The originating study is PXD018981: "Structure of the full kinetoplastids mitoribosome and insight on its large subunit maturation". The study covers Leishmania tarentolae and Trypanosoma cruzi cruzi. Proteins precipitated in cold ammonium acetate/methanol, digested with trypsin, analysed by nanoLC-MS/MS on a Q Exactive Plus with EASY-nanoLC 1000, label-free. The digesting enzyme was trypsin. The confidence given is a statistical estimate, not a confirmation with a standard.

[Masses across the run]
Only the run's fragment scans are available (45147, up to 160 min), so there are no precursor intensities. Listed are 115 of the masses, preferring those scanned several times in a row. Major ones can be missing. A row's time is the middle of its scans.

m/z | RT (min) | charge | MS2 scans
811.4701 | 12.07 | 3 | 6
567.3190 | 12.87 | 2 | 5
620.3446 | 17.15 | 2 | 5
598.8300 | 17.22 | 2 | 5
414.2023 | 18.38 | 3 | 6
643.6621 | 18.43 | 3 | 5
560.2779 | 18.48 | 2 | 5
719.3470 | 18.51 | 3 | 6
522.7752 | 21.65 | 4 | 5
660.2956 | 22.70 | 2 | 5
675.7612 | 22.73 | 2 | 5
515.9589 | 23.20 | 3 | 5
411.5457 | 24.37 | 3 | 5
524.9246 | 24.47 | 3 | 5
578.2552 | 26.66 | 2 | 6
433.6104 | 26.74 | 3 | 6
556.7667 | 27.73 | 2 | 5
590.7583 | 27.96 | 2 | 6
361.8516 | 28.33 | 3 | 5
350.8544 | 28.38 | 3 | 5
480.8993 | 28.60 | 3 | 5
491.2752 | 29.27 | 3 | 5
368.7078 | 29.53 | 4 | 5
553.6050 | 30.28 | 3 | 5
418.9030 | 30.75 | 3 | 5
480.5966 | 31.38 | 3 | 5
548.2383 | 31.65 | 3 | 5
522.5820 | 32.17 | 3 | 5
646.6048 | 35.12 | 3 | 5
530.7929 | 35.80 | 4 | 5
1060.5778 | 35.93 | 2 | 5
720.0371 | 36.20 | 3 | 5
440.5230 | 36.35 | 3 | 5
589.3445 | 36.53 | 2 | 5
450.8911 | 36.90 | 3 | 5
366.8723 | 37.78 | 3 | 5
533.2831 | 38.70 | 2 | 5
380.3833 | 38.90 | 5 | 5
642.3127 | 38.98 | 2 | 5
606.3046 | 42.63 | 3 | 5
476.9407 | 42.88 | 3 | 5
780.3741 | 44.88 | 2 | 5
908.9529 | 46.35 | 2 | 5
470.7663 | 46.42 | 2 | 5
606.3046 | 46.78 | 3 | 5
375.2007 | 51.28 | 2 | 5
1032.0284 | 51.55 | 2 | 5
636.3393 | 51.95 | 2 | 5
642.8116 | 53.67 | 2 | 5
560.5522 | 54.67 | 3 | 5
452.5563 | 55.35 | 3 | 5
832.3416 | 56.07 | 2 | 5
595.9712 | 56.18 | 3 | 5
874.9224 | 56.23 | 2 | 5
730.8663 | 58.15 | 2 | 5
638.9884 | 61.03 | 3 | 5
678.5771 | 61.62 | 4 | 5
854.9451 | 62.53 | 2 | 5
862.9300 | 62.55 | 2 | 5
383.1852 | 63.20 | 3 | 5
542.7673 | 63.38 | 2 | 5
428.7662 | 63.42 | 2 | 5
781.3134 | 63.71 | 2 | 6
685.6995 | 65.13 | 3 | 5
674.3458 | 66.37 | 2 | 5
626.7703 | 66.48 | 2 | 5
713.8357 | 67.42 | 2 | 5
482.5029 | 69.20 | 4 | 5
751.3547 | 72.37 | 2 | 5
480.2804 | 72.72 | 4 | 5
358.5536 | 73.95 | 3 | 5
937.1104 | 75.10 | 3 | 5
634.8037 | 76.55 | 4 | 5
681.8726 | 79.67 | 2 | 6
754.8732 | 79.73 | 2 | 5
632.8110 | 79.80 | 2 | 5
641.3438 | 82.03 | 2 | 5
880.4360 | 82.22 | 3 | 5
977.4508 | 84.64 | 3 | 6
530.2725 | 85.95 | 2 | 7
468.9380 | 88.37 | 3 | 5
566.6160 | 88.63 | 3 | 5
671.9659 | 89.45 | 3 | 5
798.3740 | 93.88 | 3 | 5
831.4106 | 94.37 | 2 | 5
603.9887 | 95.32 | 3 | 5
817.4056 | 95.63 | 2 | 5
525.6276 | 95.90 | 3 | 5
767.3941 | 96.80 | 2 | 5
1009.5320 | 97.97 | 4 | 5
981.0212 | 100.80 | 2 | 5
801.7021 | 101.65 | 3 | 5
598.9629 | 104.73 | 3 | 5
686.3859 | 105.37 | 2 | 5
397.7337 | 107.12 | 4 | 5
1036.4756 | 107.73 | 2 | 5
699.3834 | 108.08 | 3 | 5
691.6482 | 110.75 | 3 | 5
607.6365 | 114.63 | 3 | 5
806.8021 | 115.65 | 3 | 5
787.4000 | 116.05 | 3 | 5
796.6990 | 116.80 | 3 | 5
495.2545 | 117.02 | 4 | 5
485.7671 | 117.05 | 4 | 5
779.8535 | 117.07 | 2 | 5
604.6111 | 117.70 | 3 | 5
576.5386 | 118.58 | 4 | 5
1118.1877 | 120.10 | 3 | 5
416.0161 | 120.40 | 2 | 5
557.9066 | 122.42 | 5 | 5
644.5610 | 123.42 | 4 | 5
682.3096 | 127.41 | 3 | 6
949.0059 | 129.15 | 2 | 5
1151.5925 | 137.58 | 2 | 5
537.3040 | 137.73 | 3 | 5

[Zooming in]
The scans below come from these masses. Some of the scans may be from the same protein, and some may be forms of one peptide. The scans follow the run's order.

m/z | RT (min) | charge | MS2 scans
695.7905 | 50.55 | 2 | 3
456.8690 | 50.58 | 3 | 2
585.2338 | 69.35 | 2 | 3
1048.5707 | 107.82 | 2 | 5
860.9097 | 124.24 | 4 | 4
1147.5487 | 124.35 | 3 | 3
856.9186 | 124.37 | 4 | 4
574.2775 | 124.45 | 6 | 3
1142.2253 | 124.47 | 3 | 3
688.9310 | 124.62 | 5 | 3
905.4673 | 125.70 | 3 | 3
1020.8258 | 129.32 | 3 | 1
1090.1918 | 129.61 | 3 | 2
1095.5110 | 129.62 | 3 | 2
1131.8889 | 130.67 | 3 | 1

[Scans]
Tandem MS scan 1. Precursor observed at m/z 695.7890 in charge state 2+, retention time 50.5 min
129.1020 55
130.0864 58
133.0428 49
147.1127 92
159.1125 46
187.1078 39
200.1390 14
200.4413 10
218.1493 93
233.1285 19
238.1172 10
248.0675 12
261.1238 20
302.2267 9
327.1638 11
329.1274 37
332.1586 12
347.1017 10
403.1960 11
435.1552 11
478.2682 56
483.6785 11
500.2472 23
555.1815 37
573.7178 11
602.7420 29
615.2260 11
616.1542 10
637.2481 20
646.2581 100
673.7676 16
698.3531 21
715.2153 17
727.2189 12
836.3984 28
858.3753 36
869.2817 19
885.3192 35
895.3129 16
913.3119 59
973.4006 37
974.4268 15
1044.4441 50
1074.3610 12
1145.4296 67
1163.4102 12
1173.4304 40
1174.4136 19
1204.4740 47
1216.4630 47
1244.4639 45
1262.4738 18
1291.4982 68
Match: VSC[Carbamidomethyl]ADC[Carbamidomethyl]PTPYAK, carrying a sodium ion in place of a proton (+21.982 Da) at an undetermined site (0.90)
Protein: Pyruvate dehydrogenase E1 component subunit beta (C3747_20g79, A0A2V2XA32, Trypanosoma cruzi)
Peaks accounted for: 147.11 y1, 218.15 y2, 478.27 y4, 836.40 y7, 973.40 y8, 1044.44 y9, 1204.47 y10, 602.74 y10++, 1291.50 y11, 646.26 y11++, 187.11 b2, 555.18 b5, 715.22 b6, 913.31 b8, 1173.43 b10, 1244.46 b11, 129.10 y1-H2O, 130.09 y1-NH3, 200.14 y2-H2O, 637.25 y11-H2O++, 329.13 b3-H2O, 895.31 b8-H2O, 159.11 a2, 885.32 a8, 1145.43 a10, 233.13 int. PY-CO, 248.07 int. SC[Carbamidomethyl], 261.12 int. PY, 332.16 int. PYA, 133.04 imm C(cam)

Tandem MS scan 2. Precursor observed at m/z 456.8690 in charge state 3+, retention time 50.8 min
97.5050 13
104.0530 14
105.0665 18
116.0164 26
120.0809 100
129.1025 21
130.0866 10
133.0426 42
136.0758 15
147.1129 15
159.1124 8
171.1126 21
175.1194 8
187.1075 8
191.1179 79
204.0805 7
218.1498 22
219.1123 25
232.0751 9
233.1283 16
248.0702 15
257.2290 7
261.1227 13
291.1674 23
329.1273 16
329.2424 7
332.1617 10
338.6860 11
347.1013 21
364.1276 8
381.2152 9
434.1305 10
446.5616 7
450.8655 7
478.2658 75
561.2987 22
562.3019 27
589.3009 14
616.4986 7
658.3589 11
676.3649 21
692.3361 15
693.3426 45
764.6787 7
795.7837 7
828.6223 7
Relative to scan 1, this peptide measures about 21.98 Da lighter. Shared peaks include that scan's b2, y1, y2 and y4.
Match: VSC[Carbamidomethyl]ADC[Carbamidomethyl]PTPYAK (0.99)
Protein: Pyruvate dehydrogenase E1 component subunit beta (C3747_20g79, A0A2V2XA32, Trypanosoma cruzi)
Peaks accounted for: 147.11 y1, 218.15 y2, 381.22 y3, 478.27 y4, 676.36 y6, 338.69 y6++, 187.11 b2, 129.10 y1-H2O, 130.09 y1-NH3, 561.30 y5-H2O, 658.36 y6-H2O, 329.13 b3-H2O, 159.11 a2, 450.87 precursor-H2O+++, 332.16 int. PYA, 347.10 int. C[Carbamidomethyl]AD, 434.13 int. SC[Carbamidomethyl]AD, 133.04 imm C(cam), 136.08 imm Y

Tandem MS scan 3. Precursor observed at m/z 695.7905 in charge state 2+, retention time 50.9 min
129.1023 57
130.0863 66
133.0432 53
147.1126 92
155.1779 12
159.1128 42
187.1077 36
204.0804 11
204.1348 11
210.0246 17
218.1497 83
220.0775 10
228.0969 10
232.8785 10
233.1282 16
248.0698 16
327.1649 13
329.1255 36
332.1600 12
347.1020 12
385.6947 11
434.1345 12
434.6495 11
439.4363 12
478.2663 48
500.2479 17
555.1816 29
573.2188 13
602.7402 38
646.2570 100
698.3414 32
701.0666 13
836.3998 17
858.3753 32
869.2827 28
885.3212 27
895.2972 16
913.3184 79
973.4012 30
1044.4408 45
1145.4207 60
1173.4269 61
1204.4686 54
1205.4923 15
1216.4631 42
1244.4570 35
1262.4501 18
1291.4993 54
The same precursor as scan 1 and at about the same time. The peaks in common include scan 1's y4, y7, y8, y9, y10, y10++, y11 and y11++.
Match: VSC[Carbamidomethyl]ADC[Carbamidomethyl]PTPYAK with a sodium ion in place of a proton (+21.982 Da) (unlocalised) (0.90)
Protein: Pyruvate dehydrogenase E1 component subunit beta (C3747_20g79, A0A2V2XA32, Trypanosoma cruzi)
Peaks accounted for: 147.11 y1, 218.15 y2, 478.27 y4, 836.40 y7, 973.40 y8, 1044.44 y9, 1204.47 y10, 602.74 y10++, 1291.50 y11, 646.26 y11++, 187.11 b2, 555.18 b5, 913.32 b8, 1173.43 b10, 1244.46 b11, 129.10 y1-H2O, 130.09 y1-NH3, 329.13 b3-H2O, 895.30 b8-H2O, 159.11 a2, 885.32 a8, 248.07 int. SC[Carbamidomethyl], 332.16 int. PYA, 133.04 imm C(cam)

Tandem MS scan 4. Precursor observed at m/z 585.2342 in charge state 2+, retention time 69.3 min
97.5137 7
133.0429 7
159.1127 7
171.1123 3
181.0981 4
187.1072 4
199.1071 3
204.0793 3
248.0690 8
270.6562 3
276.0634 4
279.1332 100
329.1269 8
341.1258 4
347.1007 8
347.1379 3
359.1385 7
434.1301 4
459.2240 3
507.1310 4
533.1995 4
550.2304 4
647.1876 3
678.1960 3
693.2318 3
Match: VSC[Carbamidomethyl]ADC[Carbamidomethyl]PTPY (0.99)
Protein: Pyruvate dehydrogenase E1 component subunit beta (C3747_20g79, A0A2V2XA32, Trypanosoma cruzi)
Peaks accounted for: 279.13 y2, 187.11 b2, 347.14 b3, 533.20 b5, 693.23 b6, 459.22 y4-H2O, 329.13 b3-H2O, 159.11 a2, 171.11 int. PT-CO, 181.10 int. PT-H2O, 199.11 int. PT, 248.07 int. SC[Carbamidomethyl], 276.06 int. DC[Carbamidomethyl], 341.13 int. C[Carbamidomethyl]PT-H2O, 347.10 int. C[Carbamidomethyl]AD, 359.14 int. C[Carbamidomethyl]PT, 434.13 int. SC[Carbamidomethyl]AD, 507.13 int. C[Carbamidomethyl]ADC[Carbamidomethyl], 133.04 imm C(cam)

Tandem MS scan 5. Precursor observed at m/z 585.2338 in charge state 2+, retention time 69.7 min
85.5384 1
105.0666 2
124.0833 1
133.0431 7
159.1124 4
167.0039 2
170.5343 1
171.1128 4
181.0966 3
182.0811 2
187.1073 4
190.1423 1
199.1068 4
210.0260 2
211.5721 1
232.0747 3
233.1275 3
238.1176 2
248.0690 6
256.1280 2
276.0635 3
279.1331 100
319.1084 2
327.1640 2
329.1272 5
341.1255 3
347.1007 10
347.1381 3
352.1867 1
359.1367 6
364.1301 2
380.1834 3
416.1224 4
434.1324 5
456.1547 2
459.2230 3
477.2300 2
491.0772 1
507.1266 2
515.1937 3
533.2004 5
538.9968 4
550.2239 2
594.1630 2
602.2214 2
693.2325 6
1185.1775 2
Same precursor as scan 4 and at about the same time. Recurring here: scan 4's b2, b3, b5, b6 and y2.
Match: VSC[Carbamidomethyl]ADC[Carbamidomethyl]PTPY (0.99)
Protein: Pyruvate dehydrogenase E1 component subunit beta (C3747_20g79, A0A2V2XA32, Trypanosoma cruzi)
Peaks accounted for: 182.08 y1, 279.13 y2, 380.18 y3, 477.23 y4, 187.11 b2, 347.14 b3, 533.20 b5, 693.23 b6, 459.22 y4-H2O, 329.13 b3-H2O, 515.19 b5-H2O, 159.11 a2, 171.11 int. PT-CO, 181.10 int. PT-H2O, 199.11 int. PT, 232.07 int. C[Carbamidomethyl]A, 248.07 int. SC[Carbamidomethyl], 276.06 int. DC[Carbamidomethyl], 319.11 int. SC[Carbamidomethyl]A, 341.13 int. C[Carbamidomethyl]PT-H2O, 347.10 int. C[Carbamidomethyl]AD, 359.14 int. C[Carbamidomethyl]PT, 434.13 int. SC[Carbamidomethyl]AD, 133.04 imm C(cam)

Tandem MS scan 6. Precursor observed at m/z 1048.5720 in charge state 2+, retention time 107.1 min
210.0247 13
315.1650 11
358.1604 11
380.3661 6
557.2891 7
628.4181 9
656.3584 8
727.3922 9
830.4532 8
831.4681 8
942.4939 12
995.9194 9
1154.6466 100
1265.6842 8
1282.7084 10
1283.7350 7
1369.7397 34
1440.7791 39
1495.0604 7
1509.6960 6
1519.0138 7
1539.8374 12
Match: AKDLEVASQPQVSDVLAVAR (0.90)
Protein: Pyruvate dehydrogenase E1 component subunit beta (C3747_20g79, A0A2V2XA32, Trypanosoma cruzi)
Peaks accounted for: 628.42 y6, 1154.65 y11, 1282.71 y12, 1369.74 y13, 1440.78 y14, 1539.84 y15, 315.17 b3, 557.29 b5, 656.36 b6, 727.39 b7, 942.49 b9, 1265.68 y12-NH3, 358.16 int. DLE

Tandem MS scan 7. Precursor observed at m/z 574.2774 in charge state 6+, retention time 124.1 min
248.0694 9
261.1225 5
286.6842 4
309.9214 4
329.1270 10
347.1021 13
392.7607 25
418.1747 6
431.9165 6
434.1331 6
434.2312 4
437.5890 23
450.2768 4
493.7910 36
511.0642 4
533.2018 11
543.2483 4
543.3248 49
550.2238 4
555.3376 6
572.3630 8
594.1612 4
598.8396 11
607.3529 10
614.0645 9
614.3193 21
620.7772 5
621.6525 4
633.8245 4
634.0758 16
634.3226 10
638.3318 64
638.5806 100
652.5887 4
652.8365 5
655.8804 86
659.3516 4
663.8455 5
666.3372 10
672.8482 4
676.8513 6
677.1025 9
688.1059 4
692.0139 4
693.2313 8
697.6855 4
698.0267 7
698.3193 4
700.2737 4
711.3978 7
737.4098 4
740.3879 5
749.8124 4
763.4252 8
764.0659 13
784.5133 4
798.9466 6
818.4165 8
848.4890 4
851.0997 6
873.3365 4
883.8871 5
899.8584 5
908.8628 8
Match: not identified

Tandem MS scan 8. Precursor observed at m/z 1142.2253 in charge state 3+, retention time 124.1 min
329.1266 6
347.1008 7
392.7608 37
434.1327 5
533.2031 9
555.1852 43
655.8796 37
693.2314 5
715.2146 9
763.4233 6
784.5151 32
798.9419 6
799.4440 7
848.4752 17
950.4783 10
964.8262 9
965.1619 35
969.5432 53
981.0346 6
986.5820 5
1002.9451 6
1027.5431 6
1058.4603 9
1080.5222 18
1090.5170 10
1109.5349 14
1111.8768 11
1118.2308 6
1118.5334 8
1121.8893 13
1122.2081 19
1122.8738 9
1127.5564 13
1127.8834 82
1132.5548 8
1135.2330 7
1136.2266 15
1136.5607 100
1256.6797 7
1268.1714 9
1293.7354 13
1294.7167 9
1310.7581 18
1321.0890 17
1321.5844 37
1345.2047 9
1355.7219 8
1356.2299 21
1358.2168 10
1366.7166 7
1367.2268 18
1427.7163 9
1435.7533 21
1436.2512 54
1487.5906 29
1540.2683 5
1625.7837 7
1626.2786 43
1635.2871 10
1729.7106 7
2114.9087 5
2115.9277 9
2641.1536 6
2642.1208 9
Match: VSC[Carbamidomethyl]ADC[Carbamidomethyl]PTPYAKDLEVASQPQVSDVLAVARR and a sodium ion in place of a proton (+21.982 Da), position not fixed by the fragments (0.40); another sequence or form (0.60)
Protein: Pyruvate dehydrogenase E1 component subunit beta (C3747_20g79, A0A2V2XA32, Trypanosoma cruzi), if the peptide is right
Peaks accounted for: 784.52 y7, 392.76 y7++, 986.58 y9, 1310.76 y12, 655.88 y12++, 763.42 y14++, 798.94 y15++, 848.48 y16++, 969.54 y18++, 1256.68 y23++, 1355.72 y25++, 1435.75 y26++, 555.19 b5, 715.21 b6, 1487.59 b13, 1729.71 b15, 2114.91 b19, 2641.15 b24, 1321.09 b24++, 1625.78 b30++, 1293.74 y12-NH3, 329.13 b3-H2O, 1136.23 precursor-H2O+++, 1136.56 precursor-NH3+++, 799.44 y15++ isotope, 1321.58 b24++ isotope, 1356.23 y25++ isotope, 1436.25 y26++ isotope, 2115.93 b19 isotope

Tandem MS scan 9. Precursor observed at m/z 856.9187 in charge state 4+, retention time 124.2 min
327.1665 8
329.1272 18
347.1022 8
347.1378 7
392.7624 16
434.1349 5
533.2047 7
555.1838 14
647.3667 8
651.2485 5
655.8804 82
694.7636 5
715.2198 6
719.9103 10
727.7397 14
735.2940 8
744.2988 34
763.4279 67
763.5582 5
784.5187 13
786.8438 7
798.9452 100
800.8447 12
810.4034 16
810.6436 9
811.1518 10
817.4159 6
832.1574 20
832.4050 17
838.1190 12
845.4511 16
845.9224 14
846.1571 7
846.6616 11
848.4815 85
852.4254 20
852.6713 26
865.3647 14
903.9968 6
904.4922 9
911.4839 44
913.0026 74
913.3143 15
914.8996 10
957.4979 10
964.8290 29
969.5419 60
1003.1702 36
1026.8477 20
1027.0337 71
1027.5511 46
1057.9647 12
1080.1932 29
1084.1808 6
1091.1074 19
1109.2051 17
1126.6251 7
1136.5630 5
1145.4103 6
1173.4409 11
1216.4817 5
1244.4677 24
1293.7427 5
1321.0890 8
Compared with scan 3, this peptide measures about 2034.08 Da heavier. Recurring here: that scan's b5, b8, b10 and b11.
Match: VSC[Carbamidomethyl]ADC[Carbamidomethyl]PTPYAKDLEVASQPQVSDVLAVARR plus a sodium ion in place of a proton (+21.982 Da), site not determined (0.90)
Protein: Pyruvate dehydrogenase E1 component subunit beta (C3747_20g79, A0A2V2XA32, Trypanosoma cruzi)
Peaks accounted for: 784.52 y7, 392.76 y7++, 655.88 y12++, 719.91 y13++, 763.43 y14++, 798.95 y15++, 848.48 y16++, 913.00 y17++, 969.54 y18++, 1091.11 y20++, 727.74 y20+++, 1126.63 y21++, 838.12 y23+++, 957.50 y26+++, 1003.17 y27+++, 1026.85 y28+++, 1080.19 y29+++, 1109.21 y30+++, 832.16 y30++++, 347.14 b3, 555.18 b5, 715.22 b6, 913.31 b8, 1173.44 b10, 1244.47 b11, 744.30 b13++, 800.84 b14++, 865.36 b15++, 914.90 b16++, 1057.96 b19++, 1321.09 b24++, 1084.18 b30+++, 1293.74 y12-NH3, 647.37 y12-NH3++, 904.00 y17-H2O++, 904.49 y17-NH3++, 329.13 b3-H2O, 735.29 b13-H2O++, 1216.48 a11, 852.43 precursor-H2O++++, 852.67 precursor-NH3++++, 832.41 y30++++ isotope

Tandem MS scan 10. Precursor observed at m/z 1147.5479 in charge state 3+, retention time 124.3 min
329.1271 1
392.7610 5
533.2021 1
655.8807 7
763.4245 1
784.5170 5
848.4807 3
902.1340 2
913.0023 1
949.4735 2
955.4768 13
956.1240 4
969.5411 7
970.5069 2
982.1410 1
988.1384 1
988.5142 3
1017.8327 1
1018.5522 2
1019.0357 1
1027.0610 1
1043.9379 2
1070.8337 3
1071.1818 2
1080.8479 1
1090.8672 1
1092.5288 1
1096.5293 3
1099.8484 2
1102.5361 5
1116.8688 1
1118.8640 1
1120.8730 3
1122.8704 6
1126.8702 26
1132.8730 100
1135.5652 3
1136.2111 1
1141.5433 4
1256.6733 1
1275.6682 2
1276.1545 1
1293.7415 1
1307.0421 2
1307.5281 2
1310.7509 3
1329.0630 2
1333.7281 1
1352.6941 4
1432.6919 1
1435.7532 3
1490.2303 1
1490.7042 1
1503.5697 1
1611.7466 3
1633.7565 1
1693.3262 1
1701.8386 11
Match: VSC[Carbamidomethyl]ADC[Carbamidomethyl]PTPYAKDLEVASQPQVSDVLAVARR, carrying a calcium ion in place of two protons (+37.947 Da) at an undetermined site (0.40); another sequence or form (0.60)
Protein: Pyruvate dehydrogenase E1 component subunit beta (C3747_20g79, A0A2V2XA32, Trypanosoma cruzi), if the peptide is right
Peaks accounted for: 784.52 y7, 392.76 y7++, 1310.75 y12, 655.88 y12++, 763.42 y14++, 848.48 y16++, 913.00 y17++, 969.54 y18++, 1027.06 y19++, 1256.67 y23++, 1435.75 y26++, 1503.57 b13, 1329.06 b24++, 1633.76 b30++, 1293.74 y12-NH3, 1018.55 y19-NH3++, 329.13 b3-H2O, 1141.54 precursor-H2O+++

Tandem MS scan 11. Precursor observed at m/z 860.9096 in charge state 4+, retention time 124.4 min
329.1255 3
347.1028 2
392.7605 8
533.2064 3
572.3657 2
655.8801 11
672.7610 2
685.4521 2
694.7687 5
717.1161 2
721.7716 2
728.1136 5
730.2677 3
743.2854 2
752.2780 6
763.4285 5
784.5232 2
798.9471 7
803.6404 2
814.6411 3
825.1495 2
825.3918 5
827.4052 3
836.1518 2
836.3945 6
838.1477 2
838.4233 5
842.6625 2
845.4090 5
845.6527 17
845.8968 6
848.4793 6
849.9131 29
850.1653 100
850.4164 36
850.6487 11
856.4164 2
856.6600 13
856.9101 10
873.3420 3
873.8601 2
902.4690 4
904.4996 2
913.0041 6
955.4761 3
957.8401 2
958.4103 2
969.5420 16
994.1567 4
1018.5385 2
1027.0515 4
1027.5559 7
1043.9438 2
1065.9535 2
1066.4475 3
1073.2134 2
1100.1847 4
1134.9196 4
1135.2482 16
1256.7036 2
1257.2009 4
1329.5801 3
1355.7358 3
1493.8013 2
Match: VSC[Carbamidomethyl]ADC[Carbamidomethyl]PTPYAKDLEVASQPQVSDVLAVARR + a calcium ion in place of two protons (+37.947 Da) (site open) (0.40); another sequence or form (0.60)
Protein: Pyruvate dehydrogenase E1 component subunit beta (C3747_20g79, A0A2V2XA32, Trypanosoma cruzi), if the peptide is right
Peaks accounted for: 572.37 y5, 685.45 y6, 784.52 y7, 392.76 y7++, 655.88 y12++, 763.43 y14++, 798.95 y15++, 848.48 y16++, 913.00 y17++, 969.54 y18++, 1027.05 y19++, 1256.70 y23++, 1355.74 y25++, 836.15 y30++++, 694.77 b12++, 752.28 b13++, 873.34 b15++, 958.41 b17++, 1065.95 b19++, 904.50 y17-NH3++, 1018.54 y19-NH3++, 329.13 b3-H2O, 743.29 b13-H2O++, 856.42 precursor-H2O++++, 856.66 precursor-NH3++++, 856.91 precursor-NH3++++ isotope, 1027.56 y19++ isotope, 1066.45 b19++ isotope, 1257.20 y23++ isotope

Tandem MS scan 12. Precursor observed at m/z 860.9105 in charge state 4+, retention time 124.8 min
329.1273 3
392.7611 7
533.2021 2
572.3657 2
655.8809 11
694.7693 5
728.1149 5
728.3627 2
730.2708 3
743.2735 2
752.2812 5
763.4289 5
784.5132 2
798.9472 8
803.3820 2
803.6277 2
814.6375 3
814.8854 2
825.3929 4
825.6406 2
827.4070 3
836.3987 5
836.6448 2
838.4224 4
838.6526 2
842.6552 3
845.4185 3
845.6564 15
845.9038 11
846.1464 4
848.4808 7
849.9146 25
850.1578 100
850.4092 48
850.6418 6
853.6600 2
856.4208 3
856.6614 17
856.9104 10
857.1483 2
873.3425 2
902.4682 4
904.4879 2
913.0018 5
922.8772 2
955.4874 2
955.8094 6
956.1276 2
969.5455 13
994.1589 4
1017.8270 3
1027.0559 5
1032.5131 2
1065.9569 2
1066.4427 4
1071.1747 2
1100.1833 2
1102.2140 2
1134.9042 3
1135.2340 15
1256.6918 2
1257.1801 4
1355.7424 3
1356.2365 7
Match: VSC[Carbamidomethyl]ADC[Carbamidomethyl]PTPYAKDLEVASQPQVSDVLAVARR with a calcium ion in place of two protons (+37.947 Da); the site is not settled (0.40); another sequence or form (0.60)
Protein: Pyruvate dehydrogenase E1 component subunit beta (C3747_20g79, A0A2V2XA32, Trypanosoma cruzi), if the peptide is right
Peaks accounted for: 572.37 y5, 784.51 y7, 392.76 y7++, 655.88 y12++, 763.43 y14++, 798.95 y15++, 848.48 y16++, 913.00 y17++, 969.55 y18++, 1027.06 y19++, 1256.69 y23++, 1355.74 y25++, 694.77 b12++, 752.28 b13++, 873.34 b15++, 922.88 b16++, 1065.96 b19++, 904.49 y17-NH3++, 329.13 b3-H2O, 743.27 b13-H2O++, 856.42 precursor-H2O++++, 856.66 precursor-NH3++++, 856.91 precursor-NH3++++ isotope, 1356.24 y25++ isotope

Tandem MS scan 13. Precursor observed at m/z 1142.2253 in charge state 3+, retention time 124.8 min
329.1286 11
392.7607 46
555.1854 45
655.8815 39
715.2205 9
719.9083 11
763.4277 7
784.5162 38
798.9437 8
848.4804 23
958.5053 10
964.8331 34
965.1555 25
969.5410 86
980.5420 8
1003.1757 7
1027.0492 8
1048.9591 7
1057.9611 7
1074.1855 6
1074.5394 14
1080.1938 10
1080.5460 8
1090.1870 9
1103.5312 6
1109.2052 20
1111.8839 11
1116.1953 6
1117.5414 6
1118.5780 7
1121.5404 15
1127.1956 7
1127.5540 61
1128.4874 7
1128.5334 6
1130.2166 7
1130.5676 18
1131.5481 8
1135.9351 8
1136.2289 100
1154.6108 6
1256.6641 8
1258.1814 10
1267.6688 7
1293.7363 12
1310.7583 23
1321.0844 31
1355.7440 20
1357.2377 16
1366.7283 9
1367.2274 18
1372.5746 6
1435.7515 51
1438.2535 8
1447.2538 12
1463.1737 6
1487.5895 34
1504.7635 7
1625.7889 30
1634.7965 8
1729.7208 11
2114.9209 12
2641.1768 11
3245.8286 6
Match: VSC[Carbamidomethyl]ADC[Carbamidomethyl]PTPYAKDLEVASQPQVSDVLAVARR with a sodium ion in place of a proton (+21.982 Da) (unlocalised) (0.40); another sequence or form (0.60)
Protein: Pyruvate dehydrogenase E1 component subunit beta (C3747_20g79, A0A2V2XA32, Trypanosoma cruzi), if the peptide is right
Peaks accounted for: 784.52 y7, 392.76 y7++, 1310.76 y12, 655.88 y12++, 719.91 y13++, 763.43 y14++, 798.94 y15++, 848.48 y16++, 969.54 y18++, 1027.05 y19++, 1256.66 y23++, 1355.74 y25++, 1435.75 y26++, 1080.19 y29+++, 1109.21 y30+++, 555.19 b5, 715.22 b6, 1372.57 b12, 1487.59 b13, 1729.72 b15, 2114.92 b19, 1057.96 b19++, 2641.18 b24, 1321.08 b24++, 1625.79 b30++, 1293.74 y12-NH3, 329.13 b3-H2O, 1048.96 b19-H2O++, 1136.23 precursor-H2O+++

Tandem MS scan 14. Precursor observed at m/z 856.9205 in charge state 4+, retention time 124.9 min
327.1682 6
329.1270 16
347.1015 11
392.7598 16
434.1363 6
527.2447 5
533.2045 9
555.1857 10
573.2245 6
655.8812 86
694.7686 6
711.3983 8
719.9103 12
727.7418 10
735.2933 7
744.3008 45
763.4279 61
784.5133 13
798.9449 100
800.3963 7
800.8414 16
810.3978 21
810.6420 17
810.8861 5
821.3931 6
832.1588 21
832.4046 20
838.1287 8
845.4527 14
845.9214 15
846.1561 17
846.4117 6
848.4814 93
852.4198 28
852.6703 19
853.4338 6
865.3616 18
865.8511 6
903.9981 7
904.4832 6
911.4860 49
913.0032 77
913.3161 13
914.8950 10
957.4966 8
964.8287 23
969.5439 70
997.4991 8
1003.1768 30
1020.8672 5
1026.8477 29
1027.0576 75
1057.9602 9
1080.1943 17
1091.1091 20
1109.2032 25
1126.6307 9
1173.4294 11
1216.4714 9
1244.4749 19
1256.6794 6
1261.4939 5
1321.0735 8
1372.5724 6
The same precursor as scan 9. The peaks in common include that scan's y21++, y23+++, y26+++, y27+++, y28+++, y29+++, y30+++ and y30++++.
Match: VSC[Carbamidomethyl]ADC[Carbamidomethyl]PTPYAKDLEVASQPQVSDVLAVARR, carrying a sodium ion in place of a proton (+21.982 Da) at an undetermined site (0.90)
Protein: Pyruvate dehydrogenase E1 component subunit beta (C3747_20g79, A0A2V2XA32, Trypanosoma cruzi)
Peaks accounted for: 784.51 y7, 392.76 y7++, 655.88 y12++, 719.91 y13++, 763.43 y14++, 798.94 y15++, 848.48 y16++, 913.00 y17++, 969.54 y18++, 1027.06 y19++, 1091.11 y20++, 727.74 y20+++, 1126.63 y21++, 1256.68 y23++, 838.13 y23+++, 957.50 y26+++, 1003.18 y27+++, 1026.85 y28+++, 1080.19 y29+++, 810.40 y29++++, 1109.20 y30+++, 832.16 y30++++, 555.19 b5, 913.32 b8, 1173.43 b10, 1244.47 b11, 1372.57 b12, 744.30 b13++, 800.84 b14++, 865.36 b15++, 914.90 b16++, 1057.96 b19++, 1321.07 b24++, 711.40 y13-NH3++, 904.00 y17-H2O++, 904.48 y17-NH3++, 329.13 b3-H2O, 735.29 b13-H2O++, 1216.47 a11, 852.42 precursor-H2O++++, 852.67 precursor-NH3++++, 527.24 int. PQVSD, 810.64 y29++++ isotope, 810.89 y29++++ 2nd isotope, 832.40 y30++++ isotope

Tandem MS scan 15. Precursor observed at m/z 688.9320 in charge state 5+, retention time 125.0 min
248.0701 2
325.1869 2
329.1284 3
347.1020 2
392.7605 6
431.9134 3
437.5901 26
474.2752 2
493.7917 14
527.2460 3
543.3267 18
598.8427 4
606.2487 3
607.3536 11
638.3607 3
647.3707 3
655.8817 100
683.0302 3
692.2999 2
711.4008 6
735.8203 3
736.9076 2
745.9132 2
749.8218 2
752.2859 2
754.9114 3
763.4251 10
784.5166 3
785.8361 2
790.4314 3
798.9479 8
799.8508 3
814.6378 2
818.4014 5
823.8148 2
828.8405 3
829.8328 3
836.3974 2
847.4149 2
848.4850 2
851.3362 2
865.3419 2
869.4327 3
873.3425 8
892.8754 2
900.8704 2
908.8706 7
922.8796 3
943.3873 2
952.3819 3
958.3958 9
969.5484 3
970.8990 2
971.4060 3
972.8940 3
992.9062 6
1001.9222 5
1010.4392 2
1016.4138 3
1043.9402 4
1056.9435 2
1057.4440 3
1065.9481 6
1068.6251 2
Match: VSC[Carbamidomethyl]ADC[Carbamidomethyl]PTPYAKDLEVASQPQVSDVLAVARR with a calcium ion in place of two protons (+37.947 Da) (unlocalised) (0.40); another sequence or form (0.60)
Protein: Pyruvate dehydrogenase E1 component subunit beta (C3747_20g79, A0A2V2XA32, Trypanosoma cruzi), if the peptide is right
Peaks accounted for: 784.52 y7, 392.76 y7++, 493.79 y9++, 543.33 y10++, 607.35 y11++, 655.88 y12++, 437.59 y12+++, 763.43 y14++, 798.95 y15++, 848.49 y16++, 969.55 y18++, 752.29 b13++, 873.34 b15++, 922.88 b16++, 958.40 b17++, 1001.92 b18++, 1065.95 b19++, 1068.63 y10-NH3, 598.84 y11-NH3++, 647.37 y12-NH3++, 711.40 y13-NH3++, 754.91 y14-NH3++, 790.43 y15-NH3++, 329.13 b3-H2O, 992.91 b18-H2O++, 1056.94 b19-H2O++, 1057.44 b19-NH3++, 248.07 int. SC[Carbamidomethyl], 325.19 int. PQV, 527.25 int. PQVSD

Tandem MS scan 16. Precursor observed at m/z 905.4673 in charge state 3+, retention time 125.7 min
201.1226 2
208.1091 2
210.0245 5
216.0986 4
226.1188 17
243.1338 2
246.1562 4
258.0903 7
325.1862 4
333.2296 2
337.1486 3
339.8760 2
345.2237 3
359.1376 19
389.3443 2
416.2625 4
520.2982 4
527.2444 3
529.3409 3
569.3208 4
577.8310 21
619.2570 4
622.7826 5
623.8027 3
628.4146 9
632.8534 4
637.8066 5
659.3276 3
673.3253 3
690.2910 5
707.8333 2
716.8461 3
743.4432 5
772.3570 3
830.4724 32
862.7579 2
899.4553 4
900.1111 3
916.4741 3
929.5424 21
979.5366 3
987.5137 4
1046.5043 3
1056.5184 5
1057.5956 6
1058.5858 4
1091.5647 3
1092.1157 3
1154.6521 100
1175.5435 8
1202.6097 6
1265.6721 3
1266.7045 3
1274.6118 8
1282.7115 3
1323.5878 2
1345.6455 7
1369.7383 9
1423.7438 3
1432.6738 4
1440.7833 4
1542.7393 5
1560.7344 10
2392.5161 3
Against scan 6, this peptide measures about 618.25 Da heavier. Shared peaks include scan 6's y6, y11, y12, y13 and y14. Shifted by that mass: that scan's b5 to 1175.54 (b10 here), b6 to 1274.61 (b11 here), b7 to 1345.65 (b12 here), b9 to 1560.73 (b14 here).
Match: C[Carbamidomethyl]PTPYAKDLEVASQPQVSDVLAVAR (0.99)
Protein: Pyruvate dehydrogenase E1 component subunit beta (C3747_20g79, A0A2V2XA32, Trypanosoma cruzi)
Peaks accounted for: 246.16 y2, 345.22 y3, 416.26 y4, 529.34 y5, 628.41 y6, 743.44 y7, 830.47 y8, 929.54 y9, 1057.60 y10, 1154.65 y11, 577.83 y11++, 1282.71 y12, 1369.74 y13, 1440.78 y14, 258.09 b2, 359.14 b3, 619.26 b5, 690.29 b6, 1046.50 b9, 1175.54 b10, 1274.61 b11, 637.81 b11++, 1345.65 b12, 673.33 b12++, 1432.67 b13, 716.85 b13++, 1560.73 b14, 520.30 y10-H2O++, 569.32 y11-NH3++, 1265.67 y12-NH3, 632.85 y12-H2O++, 1423.74 y14-NH3, 707.83 b13-H2O++, 1542.74 b14-H2O, 772.36 b14-NH3++, 899.46 precursor-H2O+++, 216.10 int. SQ, 226.12 int. QP, 243.13 int. LE, 325.19 int. PQV, 527.24 int. PQVSD

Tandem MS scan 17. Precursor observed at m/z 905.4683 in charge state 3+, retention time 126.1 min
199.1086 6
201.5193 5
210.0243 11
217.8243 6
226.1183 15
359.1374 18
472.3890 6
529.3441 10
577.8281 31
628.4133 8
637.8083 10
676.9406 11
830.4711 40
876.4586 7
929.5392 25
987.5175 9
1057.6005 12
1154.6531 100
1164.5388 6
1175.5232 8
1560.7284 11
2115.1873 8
The same precursor as scan 16 and at about the same time. The peaks in common include that scan's b14, y5, y6, y8, y9, y10, y11 and y11++.
Match: C[Carbamidomethyl]PTPYAKDLEVASQPQVSDVLAVAR (0.90)
Protein: Pyruvate dehydrogenase E1 component subunit beta (C3747_20g79, A0A2V2XA32, Trypanosoma cruzi)
Peaks accounted for: 529.34 y5, 628.41 y6, 830.47 y8, 929.54 y9, 1057.60 y10, 1154.65 y11, 577.83 y11++, 359.14 b3, 637.81 b11++, 1560.73 b14, 199.11 int. PT, 226.12 int. QP

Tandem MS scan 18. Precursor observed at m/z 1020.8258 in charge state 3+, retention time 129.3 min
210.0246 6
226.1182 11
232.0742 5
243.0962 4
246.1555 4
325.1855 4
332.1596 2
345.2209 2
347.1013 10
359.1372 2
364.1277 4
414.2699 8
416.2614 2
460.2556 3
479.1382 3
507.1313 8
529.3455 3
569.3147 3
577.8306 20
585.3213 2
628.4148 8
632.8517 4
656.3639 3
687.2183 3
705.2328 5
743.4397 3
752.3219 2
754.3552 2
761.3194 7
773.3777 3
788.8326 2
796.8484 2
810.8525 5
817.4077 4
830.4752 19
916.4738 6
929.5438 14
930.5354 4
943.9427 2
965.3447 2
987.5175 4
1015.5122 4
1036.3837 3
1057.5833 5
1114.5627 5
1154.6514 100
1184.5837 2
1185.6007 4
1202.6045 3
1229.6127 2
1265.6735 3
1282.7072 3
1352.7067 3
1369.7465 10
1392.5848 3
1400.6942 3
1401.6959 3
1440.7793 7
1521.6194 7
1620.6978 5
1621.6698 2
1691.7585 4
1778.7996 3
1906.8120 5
Against scan 17, this peptide measures about 346.07 Da heavier. Shared peaks include that scan's y5, y6, y8, y9, y11 and y11++. Shifted by that mass, divided by the ion's charge: that scan's b11++ to 810.85 (b14++ here), b14 to 1906.81 (b17 here).
Match: C[Carbamidomethyl]ADC[Carbamidomethyl]PTPYAKDLEVASQPQVSDVLAVAR (0.99)
Protein: Pyruvate dehydrogenase E1 component subunit beta (C3747_20g79, A0A2V2XA32, Trypanosoma cruzi)
Peaks accounted for: 246.16 y2, 345.22 y3, 416.26 y4, 529.35 y5, 628.41 y6, 743.44 y7, 830.48 y8, 929.54 y9, 1154.65 y11, 577.83 y11++, 1282.71 y12, 1369.75 y13, 1440.78 y14, 232.07 b2, 347.10 b3, 507.13 b4, 705.23 b6, 965.34 b8, 1036.38 b9, 1392.58 b12, 1521.62 b13, 761.32 b13++, 1620.70 b14, 810.85 b14++, 1906.81 b17, 569.31 y11-NH3++, 1265.67 y12-NH3, 632.85 y12-H2O++, 1352.71 y13-NH3, 687.22 b6-H2O, 752.32 b13-H2O++, 479.14 a4, 226.12 int. QP, 325.19 int. PQV, 332.16 int. PYA, 359.14 int. C[Carbamidomethyl]PT, 460.26 int. PYAK

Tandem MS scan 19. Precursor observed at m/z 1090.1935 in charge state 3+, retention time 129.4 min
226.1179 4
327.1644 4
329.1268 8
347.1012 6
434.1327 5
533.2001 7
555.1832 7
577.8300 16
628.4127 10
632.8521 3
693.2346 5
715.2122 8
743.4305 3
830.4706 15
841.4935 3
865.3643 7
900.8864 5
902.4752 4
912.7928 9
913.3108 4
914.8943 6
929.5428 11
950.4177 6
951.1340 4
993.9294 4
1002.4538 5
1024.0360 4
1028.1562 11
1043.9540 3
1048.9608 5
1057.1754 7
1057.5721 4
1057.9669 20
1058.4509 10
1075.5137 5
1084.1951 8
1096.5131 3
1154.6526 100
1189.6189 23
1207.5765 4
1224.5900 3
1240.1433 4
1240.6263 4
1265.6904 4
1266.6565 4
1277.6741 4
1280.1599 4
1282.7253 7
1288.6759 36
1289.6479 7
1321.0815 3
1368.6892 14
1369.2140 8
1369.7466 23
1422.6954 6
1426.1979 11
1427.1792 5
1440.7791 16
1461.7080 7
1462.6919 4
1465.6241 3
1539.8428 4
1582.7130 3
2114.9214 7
Match: unknown

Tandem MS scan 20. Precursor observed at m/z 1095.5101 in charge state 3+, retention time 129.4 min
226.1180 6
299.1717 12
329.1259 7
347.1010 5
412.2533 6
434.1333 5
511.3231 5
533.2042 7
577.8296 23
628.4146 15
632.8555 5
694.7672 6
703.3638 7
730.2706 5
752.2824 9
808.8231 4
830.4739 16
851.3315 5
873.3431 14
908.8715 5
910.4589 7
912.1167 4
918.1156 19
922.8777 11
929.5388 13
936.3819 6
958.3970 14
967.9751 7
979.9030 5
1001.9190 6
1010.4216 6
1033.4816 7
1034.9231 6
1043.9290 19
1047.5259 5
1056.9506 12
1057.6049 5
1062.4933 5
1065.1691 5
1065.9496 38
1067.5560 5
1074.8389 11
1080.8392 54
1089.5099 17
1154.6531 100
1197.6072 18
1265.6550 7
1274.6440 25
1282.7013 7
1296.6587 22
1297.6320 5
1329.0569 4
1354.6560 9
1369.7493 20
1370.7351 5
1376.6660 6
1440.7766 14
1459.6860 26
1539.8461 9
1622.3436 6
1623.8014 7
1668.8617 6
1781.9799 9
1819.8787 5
Against scan 18, the neutral mass is about 224.05 Da heavier. The peaks in common include that scan's y6, y8, y9, y11, y11++, y12, y13 and y14. Moved by the same mass, divided by the ion's charge: that scan's b13++ to 873.34 (b15++ here), b14++ to 922.88 (b16++ here).
Match: VSC[Carbamidomethyl]ADC[Carbamidomethyl]PTPYAKDLEVASQPQVSDVLAVAR with a calcium ion in place of two protons (+37.947 Da) (unlocalised) (0.90)
Protein: Pyruvate dehydrogenase E1 component subunit beta (C3747_20g79, A0A2V2XA32, Trypanosoma cruzi)
Peaks accounted for: 628.41 y6, 830.47 y8, 929.54 y9, 1057.60 y10, 1154.65 y11, 577.83 y11++, 1282.70 y12, 1369.75 y13, 1440.78 y14, 1539.85 y15, 1781.98 y17, 967.98 y18++, 1067.56 y20++, 1197.61 y22++, 1296.66 y24++, 1376.67 y25++, 1033.48 y28+++, 1062.49 y29+++, 533.20 b5, 752.28 b13++, 808.82 b14++, 873.34 b15++, 922.88 b16++, 958.40 b17++, 1001.92 b18++, 1065.95 b19++, 1329.06 b24++, 632.86 y12-H2O++, 329.13 b3-H2O, 1056.95 b19-H2O++, 1089.51 precursor-H2O+++, 226.12 int. QP, 347.10 int. C[Carbamidomethyl]AD, 434.13 int. SC[Carbamidomethyl]AD

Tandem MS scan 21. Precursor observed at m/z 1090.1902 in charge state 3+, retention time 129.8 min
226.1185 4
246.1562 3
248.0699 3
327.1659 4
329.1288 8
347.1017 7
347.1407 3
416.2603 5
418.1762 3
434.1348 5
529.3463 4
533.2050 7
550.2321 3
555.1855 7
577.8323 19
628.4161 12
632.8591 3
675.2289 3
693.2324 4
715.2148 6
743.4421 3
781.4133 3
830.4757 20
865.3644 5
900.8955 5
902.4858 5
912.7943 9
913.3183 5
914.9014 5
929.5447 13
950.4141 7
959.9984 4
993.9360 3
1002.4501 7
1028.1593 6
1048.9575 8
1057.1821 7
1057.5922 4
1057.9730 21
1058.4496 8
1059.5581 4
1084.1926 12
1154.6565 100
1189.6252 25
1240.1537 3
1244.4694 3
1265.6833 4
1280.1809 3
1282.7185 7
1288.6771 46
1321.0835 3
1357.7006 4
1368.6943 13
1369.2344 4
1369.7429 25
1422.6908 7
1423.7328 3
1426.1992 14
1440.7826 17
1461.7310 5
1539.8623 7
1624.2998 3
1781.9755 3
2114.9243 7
Compared with scan 9, this peptide measures about 156.10 Da lighter. Recurring here: that scan's b3, b15++, b16++, b19++ and b24++. Moved by the same mass, divided by the ion's charge: scan 9's y7 to 628.42 (y6 here), y12++ to 577.83 (y11++ here), y29+++ to 1028.16 (y28+++ here).
Match: VSC[Carbamidomethyl]ADC[Carbamidomethyl]PTPYAKDLEVASQPQVSDVLAVAR plus a sodium ion in place of a proton (+21.982 Da), site not determined (0.90)
Protein: Pyruvate dehydrogenase E1 component subunit beta (C3747_20g79, A0A2V2XA32, Trypanosoma cruzi)
Peaks accounted for: 246.16 y2, 416.26 y4, 529.35 y5, 628.42 y6, 743.44 y7, 830.48 y8, 929.54 y9, 1057.59 y10, 1154.66 y11, 577.83 y11++, 1282.72 y12, 1369.74 y13, 1440.78 y14, 1539.86 y15, 1781.98 y17, 960.00 y18++, 1059.56 y20++, 1189.63 y22++, 1240.15 y23++, 1288.68 y24++, 1368.69 y25++, 1426.20 y26++, 1461.73 y27++, 1028.16 y28+++, 347.14 b3, 418.18 b4, 533.21 b5, 693.23 b6, 865.36 b15++, 914.90 b16++, 950.41 b17++, 993.94 b18++, 2114.92 b19, 1057.97 b19++, 1321.08 b24++, 1265.68 y12-NH3, 632.86 y12-H2O++, 329.13 b3-H2O, 675.23 b6-H2O, 1048.96 b19-H2O++, 1084.19 precursor-H2O+++, 226.12 int. QP, 248.07 int. SC[Carbamidomethyl], 347.10 int. C[Carbamidomethyl]AD, 434.13 int. SC[Carbamidomethyl]AD

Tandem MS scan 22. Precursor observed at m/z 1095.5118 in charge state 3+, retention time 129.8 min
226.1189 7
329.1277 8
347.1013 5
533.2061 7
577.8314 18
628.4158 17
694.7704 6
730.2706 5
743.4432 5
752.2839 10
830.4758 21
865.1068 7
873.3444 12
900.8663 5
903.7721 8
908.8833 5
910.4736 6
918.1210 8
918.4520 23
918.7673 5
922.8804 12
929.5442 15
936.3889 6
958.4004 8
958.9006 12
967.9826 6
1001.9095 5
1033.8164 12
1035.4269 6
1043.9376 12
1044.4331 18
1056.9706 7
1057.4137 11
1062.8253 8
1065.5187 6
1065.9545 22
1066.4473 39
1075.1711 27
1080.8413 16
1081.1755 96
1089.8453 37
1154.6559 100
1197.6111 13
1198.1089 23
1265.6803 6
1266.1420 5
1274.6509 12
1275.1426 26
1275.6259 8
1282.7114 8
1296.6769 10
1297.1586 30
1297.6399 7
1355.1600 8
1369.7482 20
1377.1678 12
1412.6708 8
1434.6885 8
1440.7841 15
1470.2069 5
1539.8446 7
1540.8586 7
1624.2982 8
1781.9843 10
Match: VSC[Carbamidomethyl]ADC[Carbamidomethyl]PTPYAKDLEVASQPQVSDVLAVAR plus a calcium ion in place of two protons (+37.947 Da), site not determined (0.40); another sequence or form (0.60)
Protein: Pyruvate dehydrogenase E1 component subunit beta (C3747_20g79, A0A2V2XA32, Trypanosoma cruzi), if the peptide is right
Peaks accounted for: 628.42 y6, 743.44 y7, 830.48 y8, 929.54 y9, 1154.66 y11, 577.83 y11++, 1282.71 y12, 1369.75 y13, 1440.78 y14, 1539.84 y15, 1781.98 y17, 967.98 y18++, 1197.61 y22++, 533.21 b5, 752.28 b13++, 873.34 b15++, 922.88 b16++, 958.40 b17++, 1001.91 b18++, 1065.95 b19++, 1265.68 y12-NH3, 329.13 b3-H2O, 1089.85 precursor-NH3+++, 226.12 int. QP, 347.10 int. C[Carbamidomethyl]AD, 958.90 b17++ isotope, 1066.45 b19++ isotope, 1198.11 y22++ isotope, 1540.86 y15 isotope

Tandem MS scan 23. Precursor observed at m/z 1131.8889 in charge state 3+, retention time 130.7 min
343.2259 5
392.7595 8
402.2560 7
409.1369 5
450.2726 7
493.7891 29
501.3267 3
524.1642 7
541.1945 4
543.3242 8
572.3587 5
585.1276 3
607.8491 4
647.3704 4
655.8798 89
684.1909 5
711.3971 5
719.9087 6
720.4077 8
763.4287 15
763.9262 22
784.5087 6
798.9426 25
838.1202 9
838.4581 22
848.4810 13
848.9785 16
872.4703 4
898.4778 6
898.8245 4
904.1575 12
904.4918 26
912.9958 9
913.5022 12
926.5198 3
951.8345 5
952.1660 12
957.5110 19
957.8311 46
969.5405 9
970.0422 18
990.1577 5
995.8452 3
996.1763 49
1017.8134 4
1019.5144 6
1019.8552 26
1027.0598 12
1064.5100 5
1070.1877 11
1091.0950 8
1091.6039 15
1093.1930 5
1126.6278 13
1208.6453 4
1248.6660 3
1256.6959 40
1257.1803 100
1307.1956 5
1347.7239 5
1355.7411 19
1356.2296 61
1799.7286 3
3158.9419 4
Against scan 9, the neutral mass is about 31.00 Da lighter. Recurring here: that scan's y13++, y14++, y15++, y16++, y17++, y18++, y20++ and y21++.
Match: VSC[Trioxidation]ADC[Carbamidomethyl]PTPYAKDLEVASQPQVSDVLAVARR (0.85); another sequence or form (0.15)
Protein: Pyruvate dehydrogenase E1 component subunit beta (C3747_20g79, A0A2V2XA32, Trypanosoma cruzi)
Peaks accounted for: 402.26 y3, 501.33 y4, 572.36 y5, 343.23 y6++, 784.51 y7, 392.76 y7++, 450.27 y8++, 493.79 y9++, 543.32 y10++, 655.88 y12++, 719.91 y13++, 763.43 y14++, 798.94 y15++, 848.48 y16++, 913.00 y17++, 969.54 y18++, 1027.06 y19++, 1091.10 y20++, 1126.63 y21++, 1307.20 y24++, 1355.74 y25++, 1019.51 y28+++, 409.14 b4, 524.16 b5, 684.19 b6, 647.37 y12-NH3++, 711.40 y13-NH3++, 904.49 y17-NH3++, 720.41 y13++ isotope, 763.93 y14++ isotope, 848.98 y16++ isotope, 913.50 y17++ isotope, 970.04 y18++ isotope, 1091.60 y20++ isotope

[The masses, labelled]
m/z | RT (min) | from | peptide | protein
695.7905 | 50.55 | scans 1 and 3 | VSC[Carbamidomethyl]ADC[Carbamidomethyl]PTPYAK, carrying a sodium ion in place of a proton (+21.982 Da) at an undetermined site | Pyruvate dehydrogenase E1 component subunit beta (A0A2V2XA32)
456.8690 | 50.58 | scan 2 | VSC[Carbamidomethyl]ADC[Carbamidomethyl]PTPYAK | Pyruvate dehydrogenase E1 component subunit beta (A0A2V2XA32)
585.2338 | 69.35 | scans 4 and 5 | VSC[Carbamidomethyl]ADC[Carbamidomethyl]PTPY | Pyruvate dehydrogenase E1 component subunit beta (A0A2V2XA32)
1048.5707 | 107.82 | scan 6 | AKDLEVASQPQVSDVLAVAR | Pyruvate dehydrogenase E1 component subunit beta (A0A2V2XA32)
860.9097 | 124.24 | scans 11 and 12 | VSC[Carbamidomethyl]ADC[Carbamidomethyl]PTPYAKDLEVASQPQVSDVLAVARR plus a calcium ion in place of two protons (+37.947 Da), site not determined (only a guess) | Pyruvate dehydrogenase E1 component subunit beta (A0A2V2XA32), if the peptide is right
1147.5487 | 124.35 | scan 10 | VSC[Carbamidomethyl]ADC[Carbamidomethyl]PTPYAKDLEVASQPQVSDVLAVARR and a calcium ion in place of two protons (+37.947 Da), position not fixed by the fragments (only a guess) | Pyruvate dehydrogenase E1 component subunit beta (A0A2V2XA32), if the peptide is right
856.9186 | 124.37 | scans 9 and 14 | VSC[Carbamidomethyl]ADC[Carbamidomethyl]PTPYAKDLEVASQPQVSDVLAVARR + a sodium ion in place of a proton (+21.982 Da) (site open) | Pyruvate dehydrogenase E1 component subunit beta (A0A2V2XA32)
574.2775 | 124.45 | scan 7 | unlabelled | -
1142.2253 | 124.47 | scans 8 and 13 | VSC[Carbamidomethyl]ADC[Carbamidomethyl]PTPYAKDLEVASQPQVSDVLAVARR and a sodium ion in place of a proton (+21.982 Da), position not fixed by the fragments (only a guess) | Pyruvate dehydrogenase E1 component subunit beta (A0A2V2XA32), if the peptide is right
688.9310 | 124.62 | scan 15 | VSC[Carbamidomethyl]ADC[Carbamidomethyl]PTPYAKDLEVASQPQVSDVLAVARR + a calcium ion in place of two protons (+37.947 Da) (site open) (only a guess) | Pyruvate dehydrogenase E1 component subunit beta (A0A2V2XA32), if the peptide is right
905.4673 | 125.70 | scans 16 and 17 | C[Carbamidomethyl]PTPYAKDLEVASQPQVSDVLAVAR | Pyruvate dehydrogenase E1 component subunit beta (A0A2V2XA32)
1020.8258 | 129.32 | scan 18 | C[Carbamidomethyl]ADC[Carbamidomethyl]PTPYAKDLEVASQPQVSDVLAVAR | Pyruvate dehydrogenase E1 component subunit beta (A0A2V2XA32)
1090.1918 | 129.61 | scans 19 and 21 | VSC[Carbamidomethyl]ADC[Carbamidomethyl]PTPYAKDLEVASQPQVSDVLAVAR, carrying a sodium ion in place of a proton (+21.982 Da) at an undetermined site | Pyruvate dehydrogenase E1 component subunit beta (A0A2V2XA32)
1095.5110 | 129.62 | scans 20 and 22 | VSC[Carbamidomethyl]ADC[Carbamidomethyl]PTPYAKDLEVASQPQVSDVLAVAR + a calcium ion in place of two protons (+37.947 Da) (site open) | Pyruvate dehydrogenase E1 component subunit beta (A0A2V2XA32)
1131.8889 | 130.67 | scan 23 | VSC[Trioxidation]ADC[Carbamidomethyl]PTPYAKDLEVASQPQVSDVLAVARR | Pyruvate dehydrogenase E1 component subunit beta (A0A2V2XA32)

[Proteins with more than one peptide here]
- Scans 1, 2, 3, 4, 5, 6, 9, 14, 16, 17, 18, 20, 21 and 23: 7 peptides of Pyruvate dehydrogenase E1 component subunit beta (C3747_20g79, A0A2V2XA32, Trypanosoma cruzi). These scans cover residues 314-344 of its 347 residues. Scans 8, 10, 11, 12, 13, 15 and 22 may belong here too.